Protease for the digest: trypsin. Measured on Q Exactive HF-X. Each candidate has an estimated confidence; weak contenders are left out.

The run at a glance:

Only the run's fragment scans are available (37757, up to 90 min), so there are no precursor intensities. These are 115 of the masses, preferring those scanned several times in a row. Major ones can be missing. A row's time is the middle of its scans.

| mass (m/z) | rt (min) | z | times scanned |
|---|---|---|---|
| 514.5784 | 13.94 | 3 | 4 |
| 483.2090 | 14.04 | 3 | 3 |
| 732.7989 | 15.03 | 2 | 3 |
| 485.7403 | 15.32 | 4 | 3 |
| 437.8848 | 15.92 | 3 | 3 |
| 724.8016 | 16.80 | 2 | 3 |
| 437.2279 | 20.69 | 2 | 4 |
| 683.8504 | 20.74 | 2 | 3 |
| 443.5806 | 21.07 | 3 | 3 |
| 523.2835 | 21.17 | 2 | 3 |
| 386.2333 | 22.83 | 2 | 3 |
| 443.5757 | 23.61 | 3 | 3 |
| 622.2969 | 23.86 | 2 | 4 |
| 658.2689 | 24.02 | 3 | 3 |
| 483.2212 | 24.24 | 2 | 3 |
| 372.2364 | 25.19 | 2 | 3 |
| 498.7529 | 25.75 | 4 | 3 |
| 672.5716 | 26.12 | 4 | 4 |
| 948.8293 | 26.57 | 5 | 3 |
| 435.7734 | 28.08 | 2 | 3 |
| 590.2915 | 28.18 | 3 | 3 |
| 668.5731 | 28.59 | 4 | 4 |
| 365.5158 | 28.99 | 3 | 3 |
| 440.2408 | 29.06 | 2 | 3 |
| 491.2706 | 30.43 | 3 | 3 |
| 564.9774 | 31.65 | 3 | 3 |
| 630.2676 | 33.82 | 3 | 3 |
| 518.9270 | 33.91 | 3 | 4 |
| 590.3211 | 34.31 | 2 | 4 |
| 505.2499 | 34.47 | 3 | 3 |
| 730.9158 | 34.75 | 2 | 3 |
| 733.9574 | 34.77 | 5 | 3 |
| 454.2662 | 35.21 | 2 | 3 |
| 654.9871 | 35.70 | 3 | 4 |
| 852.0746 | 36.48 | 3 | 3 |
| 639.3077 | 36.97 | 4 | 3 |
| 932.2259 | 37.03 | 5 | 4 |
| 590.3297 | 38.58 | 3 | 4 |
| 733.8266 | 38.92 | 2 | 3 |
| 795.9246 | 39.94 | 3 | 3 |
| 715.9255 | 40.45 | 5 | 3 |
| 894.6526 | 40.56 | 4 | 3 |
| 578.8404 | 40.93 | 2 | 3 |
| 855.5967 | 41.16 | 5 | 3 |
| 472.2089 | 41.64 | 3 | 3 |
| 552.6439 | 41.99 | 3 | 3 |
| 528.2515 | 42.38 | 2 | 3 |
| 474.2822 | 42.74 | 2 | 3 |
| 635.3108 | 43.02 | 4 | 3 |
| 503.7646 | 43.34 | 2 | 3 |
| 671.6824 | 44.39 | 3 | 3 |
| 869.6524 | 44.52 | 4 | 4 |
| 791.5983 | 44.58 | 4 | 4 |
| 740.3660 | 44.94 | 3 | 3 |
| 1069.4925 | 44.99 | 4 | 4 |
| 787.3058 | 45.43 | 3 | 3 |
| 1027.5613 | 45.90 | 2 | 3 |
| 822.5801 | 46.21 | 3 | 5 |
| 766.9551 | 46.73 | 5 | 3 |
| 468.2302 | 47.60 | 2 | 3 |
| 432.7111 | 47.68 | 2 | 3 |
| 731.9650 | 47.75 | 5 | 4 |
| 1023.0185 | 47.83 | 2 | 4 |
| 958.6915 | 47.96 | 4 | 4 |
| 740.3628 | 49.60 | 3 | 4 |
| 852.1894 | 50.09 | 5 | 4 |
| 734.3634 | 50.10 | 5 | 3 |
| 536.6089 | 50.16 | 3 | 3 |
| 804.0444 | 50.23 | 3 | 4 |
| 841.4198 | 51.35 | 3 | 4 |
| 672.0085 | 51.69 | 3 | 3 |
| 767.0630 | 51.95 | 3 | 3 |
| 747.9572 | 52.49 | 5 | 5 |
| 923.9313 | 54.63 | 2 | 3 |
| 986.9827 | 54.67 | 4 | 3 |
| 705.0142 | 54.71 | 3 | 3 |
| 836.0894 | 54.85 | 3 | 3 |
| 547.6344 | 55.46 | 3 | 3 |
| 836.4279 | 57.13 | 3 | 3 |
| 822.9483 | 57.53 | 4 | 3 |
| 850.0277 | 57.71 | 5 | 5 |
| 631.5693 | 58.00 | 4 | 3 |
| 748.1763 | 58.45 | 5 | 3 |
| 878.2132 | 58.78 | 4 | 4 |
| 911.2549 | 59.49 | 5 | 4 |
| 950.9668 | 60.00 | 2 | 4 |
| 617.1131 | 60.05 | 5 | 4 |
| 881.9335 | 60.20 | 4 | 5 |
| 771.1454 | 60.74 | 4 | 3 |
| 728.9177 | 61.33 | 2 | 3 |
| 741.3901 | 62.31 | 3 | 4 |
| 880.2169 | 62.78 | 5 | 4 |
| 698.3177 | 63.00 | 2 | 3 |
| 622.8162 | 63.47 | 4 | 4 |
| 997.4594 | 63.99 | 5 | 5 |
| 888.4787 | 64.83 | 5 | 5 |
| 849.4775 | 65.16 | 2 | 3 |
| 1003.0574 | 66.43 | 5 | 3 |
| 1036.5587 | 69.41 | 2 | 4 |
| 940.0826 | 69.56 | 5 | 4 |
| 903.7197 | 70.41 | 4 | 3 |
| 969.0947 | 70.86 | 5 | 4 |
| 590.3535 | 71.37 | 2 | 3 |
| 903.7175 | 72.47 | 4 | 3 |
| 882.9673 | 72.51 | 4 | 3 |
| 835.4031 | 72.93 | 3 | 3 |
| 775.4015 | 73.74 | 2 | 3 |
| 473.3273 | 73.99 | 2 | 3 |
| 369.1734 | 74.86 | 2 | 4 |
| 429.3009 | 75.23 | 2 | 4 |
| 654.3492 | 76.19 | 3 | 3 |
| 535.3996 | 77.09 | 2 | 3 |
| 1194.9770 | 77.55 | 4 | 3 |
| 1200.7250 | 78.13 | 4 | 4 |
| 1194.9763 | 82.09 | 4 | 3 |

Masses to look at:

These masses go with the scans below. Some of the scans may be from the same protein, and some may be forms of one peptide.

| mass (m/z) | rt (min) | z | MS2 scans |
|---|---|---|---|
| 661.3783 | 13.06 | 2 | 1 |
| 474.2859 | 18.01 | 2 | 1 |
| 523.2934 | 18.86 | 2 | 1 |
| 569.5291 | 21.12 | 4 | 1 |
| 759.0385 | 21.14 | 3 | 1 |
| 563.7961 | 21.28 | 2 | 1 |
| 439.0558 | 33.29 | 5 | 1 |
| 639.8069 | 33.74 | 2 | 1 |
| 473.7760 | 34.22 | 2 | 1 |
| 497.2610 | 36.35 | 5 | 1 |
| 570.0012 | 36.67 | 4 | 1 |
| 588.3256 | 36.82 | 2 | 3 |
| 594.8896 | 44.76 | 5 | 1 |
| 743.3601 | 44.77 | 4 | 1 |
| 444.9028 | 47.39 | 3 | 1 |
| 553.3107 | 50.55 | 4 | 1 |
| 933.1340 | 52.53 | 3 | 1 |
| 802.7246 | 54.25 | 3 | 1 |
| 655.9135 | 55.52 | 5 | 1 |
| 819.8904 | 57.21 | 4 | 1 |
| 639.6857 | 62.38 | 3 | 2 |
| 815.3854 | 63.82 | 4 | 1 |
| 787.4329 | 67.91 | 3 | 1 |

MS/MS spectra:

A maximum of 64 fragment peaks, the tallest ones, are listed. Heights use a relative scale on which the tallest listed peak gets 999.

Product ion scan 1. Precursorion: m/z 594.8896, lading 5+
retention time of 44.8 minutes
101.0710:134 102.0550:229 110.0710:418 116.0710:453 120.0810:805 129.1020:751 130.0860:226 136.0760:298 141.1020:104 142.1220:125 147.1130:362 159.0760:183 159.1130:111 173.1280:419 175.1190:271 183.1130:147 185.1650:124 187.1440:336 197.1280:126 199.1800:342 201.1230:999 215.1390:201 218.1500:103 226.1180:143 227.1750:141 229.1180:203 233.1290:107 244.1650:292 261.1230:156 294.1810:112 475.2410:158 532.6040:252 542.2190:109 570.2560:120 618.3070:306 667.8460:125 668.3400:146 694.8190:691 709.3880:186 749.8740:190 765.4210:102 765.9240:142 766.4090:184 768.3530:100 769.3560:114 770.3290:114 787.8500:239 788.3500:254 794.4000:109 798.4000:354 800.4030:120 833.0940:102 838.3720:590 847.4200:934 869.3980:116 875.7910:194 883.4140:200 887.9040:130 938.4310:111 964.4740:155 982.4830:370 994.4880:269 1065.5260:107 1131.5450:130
Rank 1: LTDSEHTVVLTVTGEPC(cam)HFPFQYHR [0.99]
Annotation:
* 175.12 = y1
* 475.24 = y3
* 847.42 = y6
* 994.49 = y7
* 1131.55 = y8
* 694.82 = y10^2
* 787.85 = y12^2
* 838.37 = y13^2
* 887.90 = y14^2
* 938.43 = y15^2
* 215.14 = b2
* 883.41 = b8
* 982.48 = b9
* 197.13 = b2-H2O
* 964.47 = b9-H2O
* 187.14 = a2
* 159.08 = internal-TG
* 173.13 = internal-TV-CO
* 183.11 = internal-TV-H2O
* 201.12 = internal-TV
* 542.22 = internal-PC(cam)HF
* 101.07 = imm. Q
* 102.06 = imm. E
* 110.07 = imm. H
* 120.08 = imm. F
* 136.08 = imm. Y
* 788.35 = y12^2 isotope

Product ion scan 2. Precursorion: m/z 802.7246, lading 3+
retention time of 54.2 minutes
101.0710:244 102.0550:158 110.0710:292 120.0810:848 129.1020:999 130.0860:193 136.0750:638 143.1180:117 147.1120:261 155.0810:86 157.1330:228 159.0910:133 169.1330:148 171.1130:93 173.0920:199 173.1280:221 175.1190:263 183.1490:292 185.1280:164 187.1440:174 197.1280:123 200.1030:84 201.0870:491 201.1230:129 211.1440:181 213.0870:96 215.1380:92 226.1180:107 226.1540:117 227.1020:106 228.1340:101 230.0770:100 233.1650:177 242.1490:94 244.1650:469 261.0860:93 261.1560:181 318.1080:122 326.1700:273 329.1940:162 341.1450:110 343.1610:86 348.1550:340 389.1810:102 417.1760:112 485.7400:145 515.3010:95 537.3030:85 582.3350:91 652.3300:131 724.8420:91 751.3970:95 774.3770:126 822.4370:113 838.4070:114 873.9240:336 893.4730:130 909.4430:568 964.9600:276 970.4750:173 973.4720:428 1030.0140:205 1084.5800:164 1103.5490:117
Rank 1: AEFLQAAQVTVYDYYEPSRR [0.99]
Annotation:
* 175.12 = y1
* 515.30 = y4
* 970.48 = y7
* 485.74 = y7^2
* 724.84 = y11^2
* 774.38 = y12^2
* 838.41 = y13^2
* 873.92 = y14^2
* 909.44 = y15^2
* 973.47 = y16^2
* 1030.01 = y17^2
* 1103.55 = y18^2
* 201.09 = b2
* 348.16 = b3
* 964.96 = y16-NH3^2
* 173.09 = a2
* 173.13 = internal-VT-CO
* 200.10 = internal-QA
* 201.12 = internal-VT
* 227.10 = internal-EP
* 228.13 = internal-QV
* 242.15 = internal-LQ
* 101.07 = imm. Q
* 102.06 = imm. E
* 120.08 = imm. F
* 136.08 = imm. Y

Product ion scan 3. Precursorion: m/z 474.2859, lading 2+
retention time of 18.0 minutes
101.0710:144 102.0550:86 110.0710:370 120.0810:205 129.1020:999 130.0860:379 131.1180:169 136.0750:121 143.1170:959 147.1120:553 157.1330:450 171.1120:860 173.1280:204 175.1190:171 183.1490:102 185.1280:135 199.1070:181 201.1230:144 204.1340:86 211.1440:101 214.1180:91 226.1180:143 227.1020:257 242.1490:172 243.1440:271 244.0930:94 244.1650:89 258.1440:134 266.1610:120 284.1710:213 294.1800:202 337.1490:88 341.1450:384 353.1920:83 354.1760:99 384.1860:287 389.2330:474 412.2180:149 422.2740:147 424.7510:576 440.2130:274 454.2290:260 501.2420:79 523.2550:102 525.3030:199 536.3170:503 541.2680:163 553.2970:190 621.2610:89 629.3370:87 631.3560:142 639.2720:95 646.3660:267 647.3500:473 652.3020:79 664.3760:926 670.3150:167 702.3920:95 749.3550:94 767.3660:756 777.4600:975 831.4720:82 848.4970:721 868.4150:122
Rank 1: VAIQNKFK [0.99]
Annotation:
* 147.11 = y1
* 294.18 = y2
* 422.27 = y3
* 536.32 = y4
* 664.38 = y5
* 777.46 = y6
* 389.23 = y6^2
* 848.50 = y7
* 424.75 = y7^2
* 171.11 = b2
* 129.10 = y1-H2O
* 130.09 = y1-NH3
* 647.35 = y5-NH3
* 831.47 = y7-NH3
* 143.12 = a2
* 157.13 = internal-AI-CO
* 185.13 = internal-AI
* 242.15 = internal-IQ
* 243.14 = internal-NK
* 101.07 = imm. Q
* 120.08 = imm. F
Likely interfering peptide: LPENVTPEEQHK (3+), giving b2 211.14, y2 284.17, b4 454.23, y4 541.27, b5 553.30, y5 670.32, y6 767.37, y7 868.42

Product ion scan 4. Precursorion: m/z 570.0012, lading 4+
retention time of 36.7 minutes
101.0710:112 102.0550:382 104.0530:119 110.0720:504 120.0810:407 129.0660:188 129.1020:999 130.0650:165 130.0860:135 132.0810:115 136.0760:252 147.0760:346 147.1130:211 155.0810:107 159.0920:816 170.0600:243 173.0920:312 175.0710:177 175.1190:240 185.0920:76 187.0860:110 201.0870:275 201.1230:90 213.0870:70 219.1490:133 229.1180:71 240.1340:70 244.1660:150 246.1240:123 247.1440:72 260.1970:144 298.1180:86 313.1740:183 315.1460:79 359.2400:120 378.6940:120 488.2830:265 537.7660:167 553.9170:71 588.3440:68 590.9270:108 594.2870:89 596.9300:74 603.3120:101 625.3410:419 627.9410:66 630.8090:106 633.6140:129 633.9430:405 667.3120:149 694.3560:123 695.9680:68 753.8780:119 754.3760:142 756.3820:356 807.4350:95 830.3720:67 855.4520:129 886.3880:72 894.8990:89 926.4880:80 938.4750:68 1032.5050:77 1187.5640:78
Rank 1: SSWQEGDHYTC(cam)AVMHEALR [0.99]
Annotation:
* 175.12 = y1
* 359.24 = y3
* 488.28 = y4
* 625.34 = y5
* 313.17 = y5^2
* 756.38 = y6
* 378.69 = y6^2
* 855.45 = y7
* 926.49 = y8
* 1187.56 = y10
* 594.29 = y10^2
* 830.37 = y14^2
* 553.92 = y14^3
* 894.90 = y15^2
* 596.93 = y15^3
* 175.07 = b2
* 886.39 = y15-NH3^2
* 147.08 = a2
* 173.09 = internal-EA-CO
* 201.09 = internal-EA
* 315.15 = internal-WQ
* 101.07 = imm. Q
* 102.06 = imm. E
* 104.05 = imm. M
* 110.07 = imm. H
* 136.08 = imm. Y
* 159.09 = imm. W

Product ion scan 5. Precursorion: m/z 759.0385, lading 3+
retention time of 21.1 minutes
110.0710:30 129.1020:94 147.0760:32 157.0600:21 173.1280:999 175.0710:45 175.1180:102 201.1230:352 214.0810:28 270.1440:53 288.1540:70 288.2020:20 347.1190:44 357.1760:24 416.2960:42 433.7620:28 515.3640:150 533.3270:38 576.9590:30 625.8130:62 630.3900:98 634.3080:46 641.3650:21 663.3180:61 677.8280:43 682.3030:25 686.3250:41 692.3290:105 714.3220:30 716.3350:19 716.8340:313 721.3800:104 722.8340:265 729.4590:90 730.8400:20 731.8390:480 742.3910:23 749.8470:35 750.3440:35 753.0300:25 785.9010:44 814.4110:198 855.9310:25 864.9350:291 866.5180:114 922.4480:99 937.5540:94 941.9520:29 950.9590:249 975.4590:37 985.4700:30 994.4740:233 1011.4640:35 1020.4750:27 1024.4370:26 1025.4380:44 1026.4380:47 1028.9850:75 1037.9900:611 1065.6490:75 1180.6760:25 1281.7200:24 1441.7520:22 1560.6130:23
Rank 1: SLSSGDTGEC(cam)TDKAHVDVKLR [0.99]
Annotation:
* 175.12 = y1
* 288.20 = y2
* 416.30 = y3
* 515.36 = y4
* 630.39 = y5
* 729.46 = y6
* 866.52 = y7
* 433.76 = y7^2
* 937.55 = y8
* 1065.65 = y9
* 533.33 = y9^2
* 1180.68 = y10
* 1281.72 = y11
* 641.37 = y11^2
* 1441.75 = y12
* 721.38 = y12^2
* 785.90 = y13^2
* 814.41 = y14^2
* 864.94 = y15^2
* 922.45 = y16^2
* 950.96 = y17^2
* 663.32 = y18^3
* 1037.99 = y19^2
* 692.33 = y19^3
* 201.12 = b2
* 288.15 = b3
* 855.93 = y15-H2O^2
* 941.95 = y17-H2O^2
* 985.47 = y18-H2O^2
* 1028.99 = y19-H2O^2
* 270.14 = b3-H2O
* 357.18 = b4-H2O
* 173.13 = a2
* 753.03 = precursor-H2O^3
* 147.08 = internal-SS-CO
* 157.06 = internal-SS-H2O
* 175.07 = internal-SS
* 347.12 = internal-SSGD
* 110.07 = imm. H

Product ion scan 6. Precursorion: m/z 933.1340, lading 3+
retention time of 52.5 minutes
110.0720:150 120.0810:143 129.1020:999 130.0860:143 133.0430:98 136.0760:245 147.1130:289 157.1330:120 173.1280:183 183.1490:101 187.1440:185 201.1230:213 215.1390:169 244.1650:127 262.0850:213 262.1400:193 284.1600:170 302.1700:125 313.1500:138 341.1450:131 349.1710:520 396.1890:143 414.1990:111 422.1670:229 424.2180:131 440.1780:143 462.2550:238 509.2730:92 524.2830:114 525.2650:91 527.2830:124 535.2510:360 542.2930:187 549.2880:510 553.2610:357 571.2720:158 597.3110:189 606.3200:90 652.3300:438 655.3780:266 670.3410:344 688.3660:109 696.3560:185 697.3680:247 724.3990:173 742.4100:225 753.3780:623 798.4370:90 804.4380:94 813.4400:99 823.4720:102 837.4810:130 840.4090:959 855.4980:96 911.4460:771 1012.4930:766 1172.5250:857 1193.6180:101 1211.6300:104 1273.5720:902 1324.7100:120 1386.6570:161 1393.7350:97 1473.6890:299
Rank 1: ESGPSLVKPSQTLSLTC(cam)TASGFSLSDK [0.99]
Annotation:
* 147.11 = y1
* 262.14 = y2
* 349.17 = y3
* 462.26 = y4
* 549.29 = y5
* 696.36 = y6
* 753.38 = y7
* 840.41 = y8
* 911.45 = y9
* 1012.49 = y10
* 1172.53 = y11
* 1273.57 = y12
* 1386.66 = y13
* 1473.69 = y14
* 571.27 = b6
* 670.34 = b7
* 798.44 = b8
* 1211.63 = b12
* 606.32 = b12^2
* 1324.71 = b13
* 813.44 = b16^2
* 129.10 = y1-H2O
* 130.09 = y1-NH3
* 440.18 = b5-H2O
* 553.26 = b6-H2O
* 652.33 = b7-H2O
* 1193.62 = b12-H2O
* 597.31 = b12-H2O^2
* 1393.74 = b14-H2O
* 697.37 = b14-H2O^2
* 804.44 = b16-H2O^2
* 173.13 = internal-SL-CO
* 187.14 = internal-TL-CO
* 201.12 = internal-SL
* 215.14 = internal-TL
* 262.09 = internal-TC(cam)
* 284.16 = internal-TLS-H2O
* 302.17 = internal-TLS
* 313.15 = internal-PSQ
* 414.20 = internal-PSQT
* 527.28 = internal-PSQTL
* 120.08 = imm. F
* 133.04 = imm. C(cam)

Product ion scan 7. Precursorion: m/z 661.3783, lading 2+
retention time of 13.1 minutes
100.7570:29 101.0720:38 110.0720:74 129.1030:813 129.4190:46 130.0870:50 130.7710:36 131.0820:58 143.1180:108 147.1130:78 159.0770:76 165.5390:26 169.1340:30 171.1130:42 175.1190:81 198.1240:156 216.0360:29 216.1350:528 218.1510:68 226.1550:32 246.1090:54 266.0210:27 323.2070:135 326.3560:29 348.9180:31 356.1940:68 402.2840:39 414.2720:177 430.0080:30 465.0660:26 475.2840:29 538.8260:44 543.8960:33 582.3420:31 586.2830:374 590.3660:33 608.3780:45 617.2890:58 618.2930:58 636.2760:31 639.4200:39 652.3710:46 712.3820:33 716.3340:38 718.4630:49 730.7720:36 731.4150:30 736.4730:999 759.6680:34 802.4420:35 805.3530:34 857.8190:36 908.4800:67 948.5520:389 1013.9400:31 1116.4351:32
Rank 1: SASKPDPPKPVAK [0.99]
Annotation:
* 147.11 = y1
* 218.15 = y2
* 414.27 = y4
* 639.42 = y6
* 736.47 = y7
* 948.55 = y9
* 538.83 = y10^2
* 582.34 = y11^2
* 159.08 = b2
* 246.11 = b3
* 586.28 = b6
* 908.48 = b9
* 129.10 = y1-H2O
* 130.09 = y1-NH3
* 356.19 = b4-H2O
* 131.08 = a2
* 652.37 = precursor-H2O^2
* 143.12 = internal-VA-CO
* 171.11 = internal-VA
* 198.12 = internal-SK-H2O
* 216.14 = internal-SK
* 226.16 = internal-KP
* 323.21 = internal-PPK
* 590.37 = internal-PPKPVA

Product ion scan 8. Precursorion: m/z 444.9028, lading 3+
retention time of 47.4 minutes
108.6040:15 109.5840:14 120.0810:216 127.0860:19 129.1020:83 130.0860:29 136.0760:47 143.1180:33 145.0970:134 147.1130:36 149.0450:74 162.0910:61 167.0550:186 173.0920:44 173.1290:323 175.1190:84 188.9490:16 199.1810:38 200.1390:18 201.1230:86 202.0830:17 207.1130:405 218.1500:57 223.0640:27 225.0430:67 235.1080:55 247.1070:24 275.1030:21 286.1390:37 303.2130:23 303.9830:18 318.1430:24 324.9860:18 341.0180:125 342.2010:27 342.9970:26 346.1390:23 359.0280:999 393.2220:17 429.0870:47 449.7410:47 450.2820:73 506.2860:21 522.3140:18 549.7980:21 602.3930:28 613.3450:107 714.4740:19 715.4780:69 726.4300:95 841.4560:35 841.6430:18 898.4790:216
Rank 1: SFSLGDIYFKR [0.99]
Annotation:
* 175.12 = y1
* 303.21 = y2
* 450.28 = y3
* 613.35 = y4
* 726.43 = y5
* 841.46 = y6
* 898.48 = y7
* 449.74 = y7^2
* 506.29 = y8^2
* 549.80 = y9^2
* 235.11 = b2
* 207.11 = a2
* 286.14 = internal-LGD
* 120.08 = imm. F
* 136.08 = imm. Y

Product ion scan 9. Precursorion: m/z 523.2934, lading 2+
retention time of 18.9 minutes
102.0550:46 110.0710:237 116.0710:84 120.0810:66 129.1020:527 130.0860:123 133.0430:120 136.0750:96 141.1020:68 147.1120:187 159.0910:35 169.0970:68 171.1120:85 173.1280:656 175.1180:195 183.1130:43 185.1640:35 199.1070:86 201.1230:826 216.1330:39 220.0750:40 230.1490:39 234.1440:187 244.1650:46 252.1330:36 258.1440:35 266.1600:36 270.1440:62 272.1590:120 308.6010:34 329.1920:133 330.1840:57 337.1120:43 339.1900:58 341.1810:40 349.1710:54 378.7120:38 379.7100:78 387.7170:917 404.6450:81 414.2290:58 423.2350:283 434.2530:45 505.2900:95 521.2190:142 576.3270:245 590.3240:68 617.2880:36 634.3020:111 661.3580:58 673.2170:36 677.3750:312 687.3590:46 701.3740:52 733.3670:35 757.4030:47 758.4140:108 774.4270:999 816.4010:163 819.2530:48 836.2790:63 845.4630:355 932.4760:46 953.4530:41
Rank 1: SLAPTAAMKR [0.99]
Annotation:
* 175.12 = y1
* 434.25 = y3
* 505.29 = y4
* 576.33 = y5
* 677.38 = y6
* 339.19 = y6^2
* 774.43 = y7
* 387.72 = y7^2
* 845.46 = y8
* 423.24 = y8^2
* 201.12 = b2
* 272.16 = b3
* 330.18 = y6-H2O^2
* 757.40 = y7-NH3
* 378.71 = y7-H2O^2
* 414.23 = y8-H2O^2
* 183.11 = b2-H2O
* 173.13 = a2
* 244.17 = a3
* 141.10 = internal-AP-CO
* 169.10 = internal-AP
* 171.11 = internal-PT-CO
* 199.11 = internal-PT
* 252.13 = internal-APT-H2O
* 270.14 = internal-APT
* 341.18 = internal-APTA

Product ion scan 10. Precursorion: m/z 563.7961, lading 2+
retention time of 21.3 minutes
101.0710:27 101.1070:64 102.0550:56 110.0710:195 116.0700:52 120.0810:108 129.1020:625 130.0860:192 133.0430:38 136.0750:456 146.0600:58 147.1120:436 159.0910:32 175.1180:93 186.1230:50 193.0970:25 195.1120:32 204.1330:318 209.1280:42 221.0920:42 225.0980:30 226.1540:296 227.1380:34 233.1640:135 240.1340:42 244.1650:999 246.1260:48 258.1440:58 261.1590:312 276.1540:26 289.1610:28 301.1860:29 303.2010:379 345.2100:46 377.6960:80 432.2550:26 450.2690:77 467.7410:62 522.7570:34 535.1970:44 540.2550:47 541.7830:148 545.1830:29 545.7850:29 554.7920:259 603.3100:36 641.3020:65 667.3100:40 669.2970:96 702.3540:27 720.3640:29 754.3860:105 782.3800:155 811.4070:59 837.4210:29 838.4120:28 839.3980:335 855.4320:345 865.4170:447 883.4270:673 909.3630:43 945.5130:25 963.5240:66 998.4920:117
Rank 1: YGYRELTPK [0.99]
Annotation:
* 147.11 = y1
* 244.17 = y2
* 345.21 = y3
* 963.52 = y8
* 221.09 = b2
* 540.26 = b4
* 669.30 = b5
* 782.38 = b6
* 883.43 = b7
* 129.10 = y1-H2O
* 130.09 = y1-NH3
* 226.15 = y2-H2O
* 227.14 = y2-NH3
* 945.51 = y8-H2O
* 865.42 = b7-H2O
* 193.10 = a2
* 641.30 = a5
* 754.39 = a6
* 855.43 = a7
* 554.79 = precursor-H2O^2
* 101.11 = imm. K
* 102.06 = imm. E
* 136.08 = imm. Y

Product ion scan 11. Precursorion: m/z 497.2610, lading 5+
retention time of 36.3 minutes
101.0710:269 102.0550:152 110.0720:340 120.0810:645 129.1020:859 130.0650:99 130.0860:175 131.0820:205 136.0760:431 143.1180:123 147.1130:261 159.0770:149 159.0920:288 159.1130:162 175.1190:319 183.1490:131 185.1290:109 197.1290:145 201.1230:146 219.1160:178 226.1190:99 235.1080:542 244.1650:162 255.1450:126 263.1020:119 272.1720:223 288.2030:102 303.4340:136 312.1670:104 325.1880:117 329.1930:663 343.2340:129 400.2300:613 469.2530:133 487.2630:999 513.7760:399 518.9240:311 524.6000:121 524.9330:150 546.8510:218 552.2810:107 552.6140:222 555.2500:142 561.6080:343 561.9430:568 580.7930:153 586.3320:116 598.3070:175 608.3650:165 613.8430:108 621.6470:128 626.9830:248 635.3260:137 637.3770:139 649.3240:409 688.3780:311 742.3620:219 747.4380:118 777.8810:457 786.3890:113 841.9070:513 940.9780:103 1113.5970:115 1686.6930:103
Rank 1: DGRPEIQLHNHWAQLTVSAGPR [0.99]
Annotation:
* 175.12 = y1
* 272.17 = y2
* 329.19 = y3
* 400.23 = y4
* 487.26 = y5
* 586.33 = y6
* 555.25 = b5
* 580.79 = b10^2
* 649.32 = b11^2
* 742.36 = b12^2
* 777.88 = b13^2
* 518.92 = b13^3
* 841.91 = b14^2
* 561.61 = b14^3
* 255.15 = y2-NH3
* 312.17 = y3-NH3
* 469.25 = y5-H2O
* 131.08 = internal-SA-CO
* 159.08 = internal-SA
* 201.12 = internal-TV
* 226.12 = internal-AGP
* 101.07 = imm. Q
* 102.06 = imm. E
* 110.07 = imm. H
* 159.09 = imm. W
* 561.94 = b14^3 isotope

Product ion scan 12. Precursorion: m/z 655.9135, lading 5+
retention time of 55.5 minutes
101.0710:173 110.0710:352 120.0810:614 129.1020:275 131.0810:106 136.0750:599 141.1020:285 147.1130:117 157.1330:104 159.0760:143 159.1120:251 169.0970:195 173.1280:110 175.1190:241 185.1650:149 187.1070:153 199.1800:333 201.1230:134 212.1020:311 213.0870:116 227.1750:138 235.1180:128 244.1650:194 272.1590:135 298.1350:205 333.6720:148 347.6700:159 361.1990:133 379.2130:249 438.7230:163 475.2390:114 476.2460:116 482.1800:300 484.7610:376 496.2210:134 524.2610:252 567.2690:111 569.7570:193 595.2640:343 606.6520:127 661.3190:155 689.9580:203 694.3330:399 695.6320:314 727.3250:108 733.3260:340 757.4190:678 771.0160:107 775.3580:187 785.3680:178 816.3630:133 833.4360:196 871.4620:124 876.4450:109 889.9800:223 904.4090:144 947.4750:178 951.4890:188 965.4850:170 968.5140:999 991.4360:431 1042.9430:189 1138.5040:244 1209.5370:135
Rank 1: C(cam)SPHLVLSALLSDNHSATYAFSENHYWR [0.99]
Annotation:
* 175.12 = y1
* 361.20 = y2
* 524.26 = y3
* 661.32 = y4
* 775.36 = y5
* 904.41 = y6
* 991.44 = y7
* 496.22 = y7^2
* 1138.50 = y8
* 569.76 = y8^2
* 1209.54 = y9
* 816.36 = y13^2
* 1042.94 = y17^2
* 695.63 = y17^3
* 733.33 = y18^3
* 771.02 = y19^3
* 482.18 = b4
* 595.26 = b5
* 298.14 = b5^2
* 694.33 = b6
* 347.67 = b6^2
* 965.49 = b9
* 876.45 = b8-H2O
* 438.72 = b8-H2O^2
* 947.48 = b9-H2O
* 567.27 = a5
* 131.08 = internal-SA-CO
* 159.08 = internal-SA
* 173.13 = internal-LS-CO
* 199.18 = internal-LL-CO
* 201.12 = internal-LS
* 227.18 = internal-LL
* 235.12 = internal-PH
* 272.16 = internal-LSA
* 110.07 = imm. H
* 120.08 = imm. F
* 136.08 = imm. Y

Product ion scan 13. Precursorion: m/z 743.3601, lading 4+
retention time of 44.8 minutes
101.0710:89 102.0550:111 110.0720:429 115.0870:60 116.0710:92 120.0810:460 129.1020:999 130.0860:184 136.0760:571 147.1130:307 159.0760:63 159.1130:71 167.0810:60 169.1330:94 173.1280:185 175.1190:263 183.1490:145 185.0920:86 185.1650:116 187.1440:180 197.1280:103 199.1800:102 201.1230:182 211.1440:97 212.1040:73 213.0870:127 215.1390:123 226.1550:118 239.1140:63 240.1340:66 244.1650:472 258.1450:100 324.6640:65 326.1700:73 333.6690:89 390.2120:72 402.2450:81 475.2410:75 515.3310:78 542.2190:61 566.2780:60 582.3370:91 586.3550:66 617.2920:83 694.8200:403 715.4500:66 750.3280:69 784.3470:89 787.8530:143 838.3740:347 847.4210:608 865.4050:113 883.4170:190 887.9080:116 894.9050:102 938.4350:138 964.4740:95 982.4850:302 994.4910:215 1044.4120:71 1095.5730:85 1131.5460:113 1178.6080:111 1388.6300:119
Same neutral mass as scan 1, in a different charge state and at about the same time. Recurring here: that scan's y6, y7, y8, y10^2, y12^2, y13^2, y14^2 and y15^2.
Rank 1: LTDSEHTVVLTVTGEPC(cam)HFPFQYHR [0.99]
Annotation:
* 175.12 = y1
* 475.24 = y3
* 847.42 = y6
* 994.49 = y7
* 1131.55 = y8
* 566.28 = y8^2
* 1388.63 = y10
* 694.82 = y10^2
* 787.85 = y12^2
* 838.37 = y13^2
* 887.91 = y14^2
* 938.44 = y15^2
* 215.14 = b2
* 784.35 = b7
* 883.42 = b8
* 982.49 = b9
* 1095.57 = b10
* 197.13 = b2-H2O
* 865.41 = b8-H2O
* 964.47 = b9-H2O
* 1178.61 = b11-H2O
* 187.14 = a2
* 159.08 = internal-TG
* 173.13 = internal-TV-CO
* 201.12 = internal-TV
* 239.11 = internal-HT
* 240.13 = internal-VTG-H2O
* 258.15 = internal-VTG
* 542.22 = internal-PC(cam)HF
* 101.07 = imm. Q
* 102.06 = imm. E
* 110.07 = imm. H
* 120.08 = imm. F
* 136.08 = imm. Y

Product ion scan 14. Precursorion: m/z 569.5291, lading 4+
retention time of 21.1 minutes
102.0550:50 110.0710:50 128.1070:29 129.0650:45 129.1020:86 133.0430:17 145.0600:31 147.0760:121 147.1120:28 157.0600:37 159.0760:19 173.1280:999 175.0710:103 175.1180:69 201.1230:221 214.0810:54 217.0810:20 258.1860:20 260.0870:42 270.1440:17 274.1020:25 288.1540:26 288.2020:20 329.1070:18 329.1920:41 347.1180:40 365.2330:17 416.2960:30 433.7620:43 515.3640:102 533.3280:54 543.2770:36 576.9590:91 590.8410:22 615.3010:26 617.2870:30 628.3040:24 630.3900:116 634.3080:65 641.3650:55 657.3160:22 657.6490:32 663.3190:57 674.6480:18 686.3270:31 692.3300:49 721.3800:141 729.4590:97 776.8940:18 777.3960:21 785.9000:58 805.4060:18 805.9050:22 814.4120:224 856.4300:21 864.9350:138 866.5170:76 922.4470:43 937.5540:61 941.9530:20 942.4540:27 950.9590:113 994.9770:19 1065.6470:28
Same neutral mass as scan 5, at another charge and at about the same time. Recurring here: that scan's y11^2, y12^2, y13^2, y14^2, y15^2, y16^2, y17^2 and y19^3.
Rank 1: SLSSGDTGEC(cam)TDKAHVDVKLR [0.99]
Annotation:
* 175.12 = y1
* 288.20 = y2
* 416.30 = y3
* 515.36 = y4
* 258.19 = y4^2
* 630.39 = y5
* 729.46 = y6
* 365.23 = y6^2
* 866.52 = y7
* 433.76 = y7^2
* 937.55 = y8
* 1065.65 = y9
* 533.33 = y9^2
* 590.84 = y10^2
* 641.37 = y11^2
* 721.38 = y12^2
* 785.90 = y13^2
* 814.41 = y14^2
* 543.28 = y14^3
* 864.94 = y15^2
* 576.96 = y15^3
* 922.45 = y16^2
* 615.30 = y16^3
* 950.96 = y17^2
* 634.31 = y17^3
* 692.33 = y19^3
* 201.12 = b2
* 288.15 = b3
* 776.89 = y13-H2O^2
* 805.41 = y14-H2O^2
* 805.91 = y14-NH3^2
* 856.43 = y15-NH3^2
* 941.95 = y17-H2O^2
* 942.45 = y17-NH3^2
* 270.14 = b3-H2O
* 173.13 = a2
* 145.06 = internal-SG
* 147.08 = internal-SS-CO
* 157.06 = internal-SS-H2O
* 159.08 = internal-TG
* 175.07 = internal-SS
* 217.08 = internal-DT
* 260.09 = internal-SGD
* 274.10 = internal-GDT
* 347.12 = internal-SSGD
* 102.06 = imm. E
* 110.07 = imm. H
* 133.04 = imm. C(cam)
* 777.40 = y13-H2O^2 isotope

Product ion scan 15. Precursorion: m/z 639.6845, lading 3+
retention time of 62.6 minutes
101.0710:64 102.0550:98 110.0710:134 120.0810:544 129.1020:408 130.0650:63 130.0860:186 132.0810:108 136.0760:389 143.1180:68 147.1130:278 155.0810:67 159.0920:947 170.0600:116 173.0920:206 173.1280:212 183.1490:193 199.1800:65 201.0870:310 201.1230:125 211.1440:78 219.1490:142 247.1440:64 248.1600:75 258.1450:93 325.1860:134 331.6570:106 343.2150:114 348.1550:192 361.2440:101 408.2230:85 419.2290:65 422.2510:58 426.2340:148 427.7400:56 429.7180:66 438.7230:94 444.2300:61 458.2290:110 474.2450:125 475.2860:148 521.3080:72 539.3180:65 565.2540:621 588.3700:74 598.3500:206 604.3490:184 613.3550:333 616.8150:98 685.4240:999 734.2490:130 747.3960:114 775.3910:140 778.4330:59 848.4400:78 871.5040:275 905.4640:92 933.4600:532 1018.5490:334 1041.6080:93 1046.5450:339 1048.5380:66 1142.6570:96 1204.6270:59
Rank 1: RFTC(cam)PLTGLWPINTLK [0.99]
Annotation:
* 147.11 = y1
* 361.24 = y3
* 475.29 = y4
* 588.37 = y5
* 685.42 = y6
* 343.22 = y6^2
* 871.50 = y7
* 1041.61 = y9
* 521.31 = y9^2
* 1142.66 = y10
* 565.25 = b4
* 331.66 = b5^2
* 775.39 = b6
* 438.72 = b7^2
* 933.46 = b8
* 1046.55 = b9
* 616.82 = b10^2
* 129.10 = y1-H2O
* 130.09 = y1-NH3
* 427.74 = y7-NH3^2
* 429.72 = b7-H2O^2
* 458.23 = b8-H2O^2
* 747.40 = a6
* 905.46 = a8
* 1018.55 = a9
* 183.15 = internal-PL-CO
* 211.14 = internal-PL
* 325.19 = internal-PIN
* 426.23 = internal-PINT
* 539.32 = internal-PINTL
* 120.08 = imm. F
* 159.09 = imm. W

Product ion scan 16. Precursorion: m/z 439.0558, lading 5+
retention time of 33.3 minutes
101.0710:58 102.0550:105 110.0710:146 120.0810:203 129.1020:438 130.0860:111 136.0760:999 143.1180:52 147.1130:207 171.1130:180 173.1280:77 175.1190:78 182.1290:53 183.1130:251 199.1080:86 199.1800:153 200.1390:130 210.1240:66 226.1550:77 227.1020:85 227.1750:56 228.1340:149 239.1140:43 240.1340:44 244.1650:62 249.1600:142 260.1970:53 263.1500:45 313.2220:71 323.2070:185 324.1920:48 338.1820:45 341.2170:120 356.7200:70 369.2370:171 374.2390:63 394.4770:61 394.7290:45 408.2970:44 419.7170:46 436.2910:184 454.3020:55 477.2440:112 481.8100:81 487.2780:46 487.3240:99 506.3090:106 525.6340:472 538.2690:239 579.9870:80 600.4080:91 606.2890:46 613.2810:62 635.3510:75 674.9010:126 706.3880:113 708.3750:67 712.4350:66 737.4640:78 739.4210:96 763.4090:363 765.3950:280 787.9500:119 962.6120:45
Rank 1: QVLLYPEKEEPKHILNIK [0.99]
Annotation:
* 147.11 = y1
* 260.20 = y2
* 374.24 = y3
* 487.32 = y4
* 244.17 = y4^2
* 600.41 = y5
* 737.46 = y6
* 369.24 = y6^2
* 962.61 = y8
* 481.81 = y8^2
* 674.90 = y11^2
* 739.42 = y12^2
* 787.95 = y13^2
* 525.63 = y13^3
* 579.99 = y14^3
* 228.13 = b2
* 341.22 = b3
* 454.30 = b4
* 129.10 = y1-H2O
* 130.09 = y1-NH3
* 210.12 = b2-H2O
* 323.21 = b3-H2O
* 324.19 = b3-NH3
* 436.29 = b4-H2O
* 101.07 = a1
* 200.14 = a2
* 313.22 = a3
* 199.11 = internal-PE-CO
* 199.18 = internal-LL-CO
* 226.16 = internal-PK
* 227.10 = internal-PE
* 227.18 = internal-LL
* 613.28 = internal-PEKEE
* 102.06 = imm. E
* 110.07 = imm. H
* 136.08 = imm. Y

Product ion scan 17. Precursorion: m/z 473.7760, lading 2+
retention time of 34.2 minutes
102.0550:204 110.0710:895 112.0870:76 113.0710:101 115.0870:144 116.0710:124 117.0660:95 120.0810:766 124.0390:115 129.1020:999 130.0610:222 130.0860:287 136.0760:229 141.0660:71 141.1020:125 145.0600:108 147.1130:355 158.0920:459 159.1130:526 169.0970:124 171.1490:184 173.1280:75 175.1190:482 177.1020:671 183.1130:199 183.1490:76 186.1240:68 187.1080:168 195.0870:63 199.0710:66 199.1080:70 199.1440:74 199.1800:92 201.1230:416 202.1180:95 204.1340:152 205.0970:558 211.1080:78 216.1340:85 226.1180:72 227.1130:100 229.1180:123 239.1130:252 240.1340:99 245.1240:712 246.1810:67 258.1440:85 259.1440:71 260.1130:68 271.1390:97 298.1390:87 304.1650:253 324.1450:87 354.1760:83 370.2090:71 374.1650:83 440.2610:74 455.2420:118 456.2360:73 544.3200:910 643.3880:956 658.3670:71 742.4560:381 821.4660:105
Rank 1: GFVVGNVVR [0.95]
Annotation:
* 175.12 = y1
* 544.32 = y5
* 643.39 = y6
* 742.46 = y7
* 205.10 = b2
* 304.17 = b3
* 158.09 = y1-NH3
* 177.10 = a2
* 271.14 = internal-VGN
* 370.21 = internal-VVGN
* 112.09 = imm. R-NH3
* 120.08 = imm. F

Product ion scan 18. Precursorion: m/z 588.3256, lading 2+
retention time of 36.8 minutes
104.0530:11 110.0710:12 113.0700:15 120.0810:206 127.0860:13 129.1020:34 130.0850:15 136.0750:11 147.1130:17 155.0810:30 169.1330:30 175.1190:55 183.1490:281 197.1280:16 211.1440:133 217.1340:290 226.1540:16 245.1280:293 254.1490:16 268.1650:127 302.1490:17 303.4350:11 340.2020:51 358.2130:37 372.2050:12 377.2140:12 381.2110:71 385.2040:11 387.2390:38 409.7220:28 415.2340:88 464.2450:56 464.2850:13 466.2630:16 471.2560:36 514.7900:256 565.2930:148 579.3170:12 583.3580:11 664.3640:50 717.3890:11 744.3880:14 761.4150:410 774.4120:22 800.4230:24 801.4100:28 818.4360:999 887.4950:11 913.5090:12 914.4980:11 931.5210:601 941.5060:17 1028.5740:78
Rank 1: FPLGPVTSTTR [0.99]
Annotation:
* 175.12 = y1
* 377.21 = y3
* 464.25 = y4
* 565.29 = y5
* 664.36 = y6
* 761.42 = y7
* 381.21 = y7^2
* 818.44 = y8
* 409.72 = y8^2
* 931.52 = y9
* 466.26 = y9^2
* 1028.57 = y10
* 514.79 = y10^2
* 245.13 = b2
* 358.21 = b3
* 415.23 = b4
* 744.39 = y7-NH3
* 372.21 = y7-H2O^2
* 800.42 = y8-H2O
* 801.41 = y8-NH3
* 913.51 = y9-H2O
* 914.50 = y9-NH3
* 340.20 = b3-H2O
* 217.13 = a2
* 387.24 = a4
* 579.32 = precursor-H2O^2
* 127.09 = internal-GP-CO
* 155.08 = internal-GP
* 169.13 = internal-PV-CO
* 183.15 = internal-PL-CO
* 197.13 = internal-PV
* 211.14 = internal-PL
* 254.15 = internal-GPV
* 268.17 = internal-PLG
* 464.29 = internal-PLGPV
* 120.08 = imm. F

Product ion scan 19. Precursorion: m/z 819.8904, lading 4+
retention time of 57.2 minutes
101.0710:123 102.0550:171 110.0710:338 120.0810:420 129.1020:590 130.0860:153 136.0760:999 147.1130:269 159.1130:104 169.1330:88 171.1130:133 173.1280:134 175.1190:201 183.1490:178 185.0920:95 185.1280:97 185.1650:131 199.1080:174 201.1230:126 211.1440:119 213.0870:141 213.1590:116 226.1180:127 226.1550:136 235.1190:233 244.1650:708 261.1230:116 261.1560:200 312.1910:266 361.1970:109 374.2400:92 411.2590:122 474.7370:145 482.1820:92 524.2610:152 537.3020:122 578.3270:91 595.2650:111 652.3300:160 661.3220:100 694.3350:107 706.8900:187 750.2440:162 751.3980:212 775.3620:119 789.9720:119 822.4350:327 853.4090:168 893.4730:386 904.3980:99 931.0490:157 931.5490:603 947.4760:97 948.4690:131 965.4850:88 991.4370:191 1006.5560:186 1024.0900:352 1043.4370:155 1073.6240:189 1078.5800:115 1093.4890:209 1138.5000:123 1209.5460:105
Rank 1: C(cam)SPHLVLSALLSDNHSATYAFSENHYWR isolated at M+1 [0.55]; or C(cam)SPHLVLSALLSDN(deam)HSATYAFSENHYWR [0.30]
Annotation for the leading candidate:
* 175.12 = y1
* 361.20 = y2
* 524.26 = y3
* 661.32 = y4
* 775.36 = y5
* 904.40 = y6
* 991.44 = y7
* 1138.50 = y8
* 1209.55 = y9
* 482.18 = b4
* 595.27 = b5
* 694.34 = b6
* 965.49 = b9
* 1078.58 = b10
* 947.48 = b9-H2O
* 102.06 = imm. E
* 110.07 = imm. H
* 120.08 = imm. F
* 136.08 = imm. Y

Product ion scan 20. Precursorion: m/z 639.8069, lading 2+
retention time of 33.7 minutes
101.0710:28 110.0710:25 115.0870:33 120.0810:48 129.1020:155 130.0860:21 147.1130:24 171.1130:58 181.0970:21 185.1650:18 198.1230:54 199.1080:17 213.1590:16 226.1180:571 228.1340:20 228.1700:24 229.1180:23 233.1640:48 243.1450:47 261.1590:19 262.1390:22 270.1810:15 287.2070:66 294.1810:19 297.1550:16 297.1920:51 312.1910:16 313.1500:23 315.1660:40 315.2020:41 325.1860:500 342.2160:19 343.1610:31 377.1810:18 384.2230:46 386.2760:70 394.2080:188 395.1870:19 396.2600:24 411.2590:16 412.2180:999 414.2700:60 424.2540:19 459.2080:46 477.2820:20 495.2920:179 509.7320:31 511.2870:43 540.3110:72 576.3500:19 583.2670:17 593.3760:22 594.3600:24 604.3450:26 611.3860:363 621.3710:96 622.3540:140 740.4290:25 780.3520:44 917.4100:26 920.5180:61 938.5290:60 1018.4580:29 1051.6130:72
Rank 1: LFTHDQFQDK [0.85]
Annotation:
* 147.11 = y1
* 262.14 = y2
* 780.35 = y6
* 917.41 = y7
* 459.21 = y7^2
* 1018.46 = y8
* 509.73 = y8^2
* 583.27 = y9^2
* 261.16 = b2
* 129.10 = y1-H2O
* 130.09 = y1-NH3
* 233.16 = a2
* 101.07 = imm. Q
* 110.07 = imm. H
* 120.08 = imm. F

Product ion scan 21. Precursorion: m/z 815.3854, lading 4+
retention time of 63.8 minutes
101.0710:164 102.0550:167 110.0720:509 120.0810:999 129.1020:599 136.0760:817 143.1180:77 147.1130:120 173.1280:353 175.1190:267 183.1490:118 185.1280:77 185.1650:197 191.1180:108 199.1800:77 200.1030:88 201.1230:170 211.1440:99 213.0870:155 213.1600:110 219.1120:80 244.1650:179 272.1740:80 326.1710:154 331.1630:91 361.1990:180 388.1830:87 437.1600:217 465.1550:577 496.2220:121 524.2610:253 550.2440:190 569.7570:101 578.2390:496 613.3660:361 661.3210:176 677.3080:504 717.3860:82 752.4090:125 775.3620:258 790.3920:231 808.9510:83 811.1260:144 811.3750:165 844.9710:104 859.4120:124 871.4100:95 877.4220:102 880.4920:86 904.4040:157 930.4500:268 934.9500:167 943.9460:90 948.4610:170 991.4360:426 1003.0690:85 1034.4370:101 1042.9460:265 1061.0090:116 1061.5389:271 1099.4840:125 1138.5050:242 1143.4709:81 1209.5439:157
Compared with scan 12, this peptide measures about 17.02 Da lighter. Shared peaks include that scan's y5, y6, y7, y7^2, y8, y8^2, y9 and y17^2. Shifted by that mass: that scan's b4 to 465.16, b5 to 578.24, b6 to 677.31, b9 to 948.46.
Rank 1: C(pyrocam)SPHLVLSALLSDNHSATYAFSENHYWR [0.70]
Annotation:
* 175.12 = y1
* 361.20 = y2
* 524.26 = y3
* 661.32 = y4
* 331.16 = y4^2
* 775.36 = y5
* 388.18 = y5^2
* 904.40 = y6
* 991.44 = y7
* 496.22 = y7^2
* 1138.51 = y8
* 569.76 = y8^2
* 1209.54 = y9
* 1042.95 = y17^2
* 1099.48 = y18^2
* 465.16 = b4
* 578.24 = b5
* 677.31 = b6
* 790.39 = b7
* 877.42 = b8
* 948.46 = b9
* 1061.54 = b10
* 1061.01 = b20^2
* 1034.44 = y17-NH3^2
* 859.41 = b8-H2O
* 930.45 = b9-H2O
* 934.95 = b18-H2O^2
* 437.16 = a4
* 550.24 = a5
* 811.13 = precursor-NH3^4
* 173.13 = internal-LS-CO
* 185.13 = internal-AL
* 185.17 = internal-LV-CO
* 191.12 = internal-AF-CO
* 201.12 = internal-LS
* 213.16 = internal-LV
* 219.11 = internal-AF
* 102.06 = imm. E
* 110.07 = imm. H
* 120.08 = imm. F
* 136.08 = imm. Y
* 811.38 = precursor-NH3^4 isotope

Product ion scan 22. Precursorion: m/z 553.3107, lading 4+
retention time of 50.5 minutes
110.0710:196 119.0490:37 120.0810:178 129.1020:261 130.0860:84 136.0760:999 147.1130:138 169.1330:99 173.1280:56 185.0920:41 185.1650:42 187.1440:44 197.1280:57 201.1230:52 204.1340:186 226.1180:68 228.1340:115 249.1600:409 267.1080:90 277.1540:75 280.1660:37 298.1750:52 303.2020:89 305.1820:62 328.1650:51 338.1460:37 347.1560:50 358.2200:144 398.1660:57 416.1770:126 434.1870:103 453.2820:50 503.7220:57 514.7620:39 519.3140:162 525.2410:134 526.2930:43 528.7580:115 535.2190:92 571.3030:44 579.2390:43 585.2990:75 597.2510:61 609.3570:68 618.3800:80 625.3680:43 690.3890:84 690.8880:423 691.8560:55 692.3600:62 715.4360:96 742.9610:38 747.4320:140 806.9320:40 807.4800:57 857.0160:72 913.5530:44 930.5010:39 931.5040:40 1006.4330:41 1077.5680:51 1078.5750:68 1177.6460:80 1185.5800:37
Rank 1: VQVKDSFDHLVGGIPVTLSAK [0.90]
Annotation:
* 147.11 = y1
* 305.18 = y3
* 519.31 = y5
* 618.38 = y6
* 715.44 = y7
* 358.22 = y7^2
* 228.13 = b2
* 528.76 = b9^2
* 585.30 = b10^2
* 691.86 = b13^2
* 129.10 = y1-H2O
* 130.09 = y1-NH3
* 201.12 = y2-NH3
* 277.15 = b5-NH3^2
* 280.17 = internal-PVT-H2O
* 298.18 = internal-PVT
* 110.07 = imm. H
* 120.08 = imm. F
* 692.36 = b13^2 isotope

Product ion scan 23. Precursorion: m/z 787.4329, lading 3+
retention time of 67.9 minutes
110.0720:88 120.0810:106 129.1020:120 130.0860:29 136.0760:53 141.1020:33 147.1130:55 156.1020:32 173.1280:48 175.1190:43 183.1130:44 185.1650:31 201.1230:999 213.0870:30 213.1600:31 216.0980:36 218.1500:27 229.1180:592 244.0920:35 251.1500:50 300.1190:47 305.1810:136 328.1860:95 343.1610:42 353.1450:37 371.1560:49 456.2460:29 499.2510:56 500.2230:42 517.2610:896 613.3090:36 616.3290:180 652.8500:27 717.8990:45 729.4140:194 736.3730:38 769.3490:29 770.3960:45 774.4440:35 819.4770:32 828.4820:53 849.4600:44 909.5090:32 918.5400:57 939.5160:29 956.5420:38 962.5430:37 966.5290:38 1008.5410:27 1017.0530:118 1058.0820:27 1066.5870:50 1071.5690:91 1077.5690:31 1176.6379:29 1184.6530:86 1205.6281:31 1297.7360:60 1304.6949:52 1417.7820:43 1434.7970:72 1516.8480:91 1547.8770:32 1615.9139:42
Rank 1: DIVTNNGVIHLIDQVLVPDSAK [0.99]
Annotation:
* 147.11 = y1
* 218.15 = y2
* 305.18 = y3
* 517.26 = y5
* 616.33 = y6
* 729.41 = y7
* 828.48 = y8
* 956.54 = y9
* 1071.57 = y10
* 1184.65 = y11
* 1297.74 = y12
* 1434.80 = y13
* 717.90 = y13^2
* 1547.88 = y14
* 774.44 = y14^2
* 909.51 = y17^2
* 966.53 = y18^2
* 1017.05 = y19^2
* 1066.59 = y20^2
* 229.12 = b2
* 328.19 = b3
* 1176.64 = b11
* 129.10 = y1-H2O
* 130.09 = y1-NH3
* 499.25 = y5-H2O
* 939.52 = y9-NH3
* 1008.54 = y19-NH3^2
* 1058.08 = y20-NH3^2
* 201.12 = a2
* 185.17 = internal-IV-CO
* 213.09 = internal-PD
* 213.16 = internal-IV
* 216.10 = internal-TN
* 244.09 = internal-DQ
* 251.15 = internal-IH
* 300.12 = internal-PDS
* 343.16 = internal-DQV
* 371.16 = internal-PDSA
* 456.25 = internal-IDQV
* 110.07 = imm. H

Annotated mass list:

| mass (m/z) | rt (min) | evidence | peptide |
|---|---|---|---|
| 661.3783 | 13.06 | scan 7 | SASKPDPPKPVAK |
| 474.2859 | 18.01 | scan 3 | VAIQNKFK |
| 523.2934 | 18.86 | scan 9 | SLAPTAAMKR |
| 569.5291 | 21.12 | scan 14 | SLSSGDTGEC(cam)TDKAHVDVKLR |
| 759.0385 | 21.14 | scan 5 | SLSSGDTGEC(cam)TDKAHVDVKLR |
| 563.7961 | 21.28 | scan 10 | YGYRELTPK |
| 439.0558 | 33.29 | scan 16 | QVLLYPEKEEPKHILNIK |
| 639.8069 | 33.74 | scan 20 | LFTHDQFQDK |
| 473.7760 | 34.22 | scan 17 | GFVVGNVVR |
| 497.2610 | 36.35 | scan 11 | DGRPEIQLHNHWAQLTVSAGPR |
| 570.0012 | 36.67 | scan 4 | SSWQEGDHYTC(cam)AVMHEALR |
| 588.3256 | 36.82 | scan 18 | FPLGPVTSTTR |
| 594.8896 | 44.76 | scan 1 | LTDSEHTVVLTVTGEPC(cam)HFPFQYHR |
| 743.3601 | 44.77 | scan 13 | LTDSEHTVVLTVTGEPC(cam)HFPFQYHR |
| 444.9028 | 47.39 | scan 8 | SFSLGDIYFKR |
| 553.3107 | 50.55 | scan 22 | VQVKDSFDHLVGGIPVTLSAK |
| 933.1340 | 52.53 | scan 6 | ESGPSLVKPSQTLSLTC(cam)TASGFSLSDK |
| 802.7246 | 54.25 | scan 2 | AEFLQAAQVTVYDYYEPSRR |
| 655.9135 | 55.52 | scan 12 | C(cam)SPHLVLSALLSDNHSATYAFSENHYWR |
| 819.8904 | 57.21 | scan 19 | C(cam)SPHLVLSALLSDNHSATYAFSENHYWR isolated at M+1 (uncertain) |
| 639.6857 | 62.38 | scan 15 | RFTC(cam)PLTGLWPINTLK |
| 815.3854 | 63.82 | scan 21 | C(pyrocam)SPHLVLSALLSDNHSATYAFSENHYWR (uncertain) |
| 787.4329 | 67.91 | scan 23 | DIVTNNGVIHLIDQVLVPDSAK |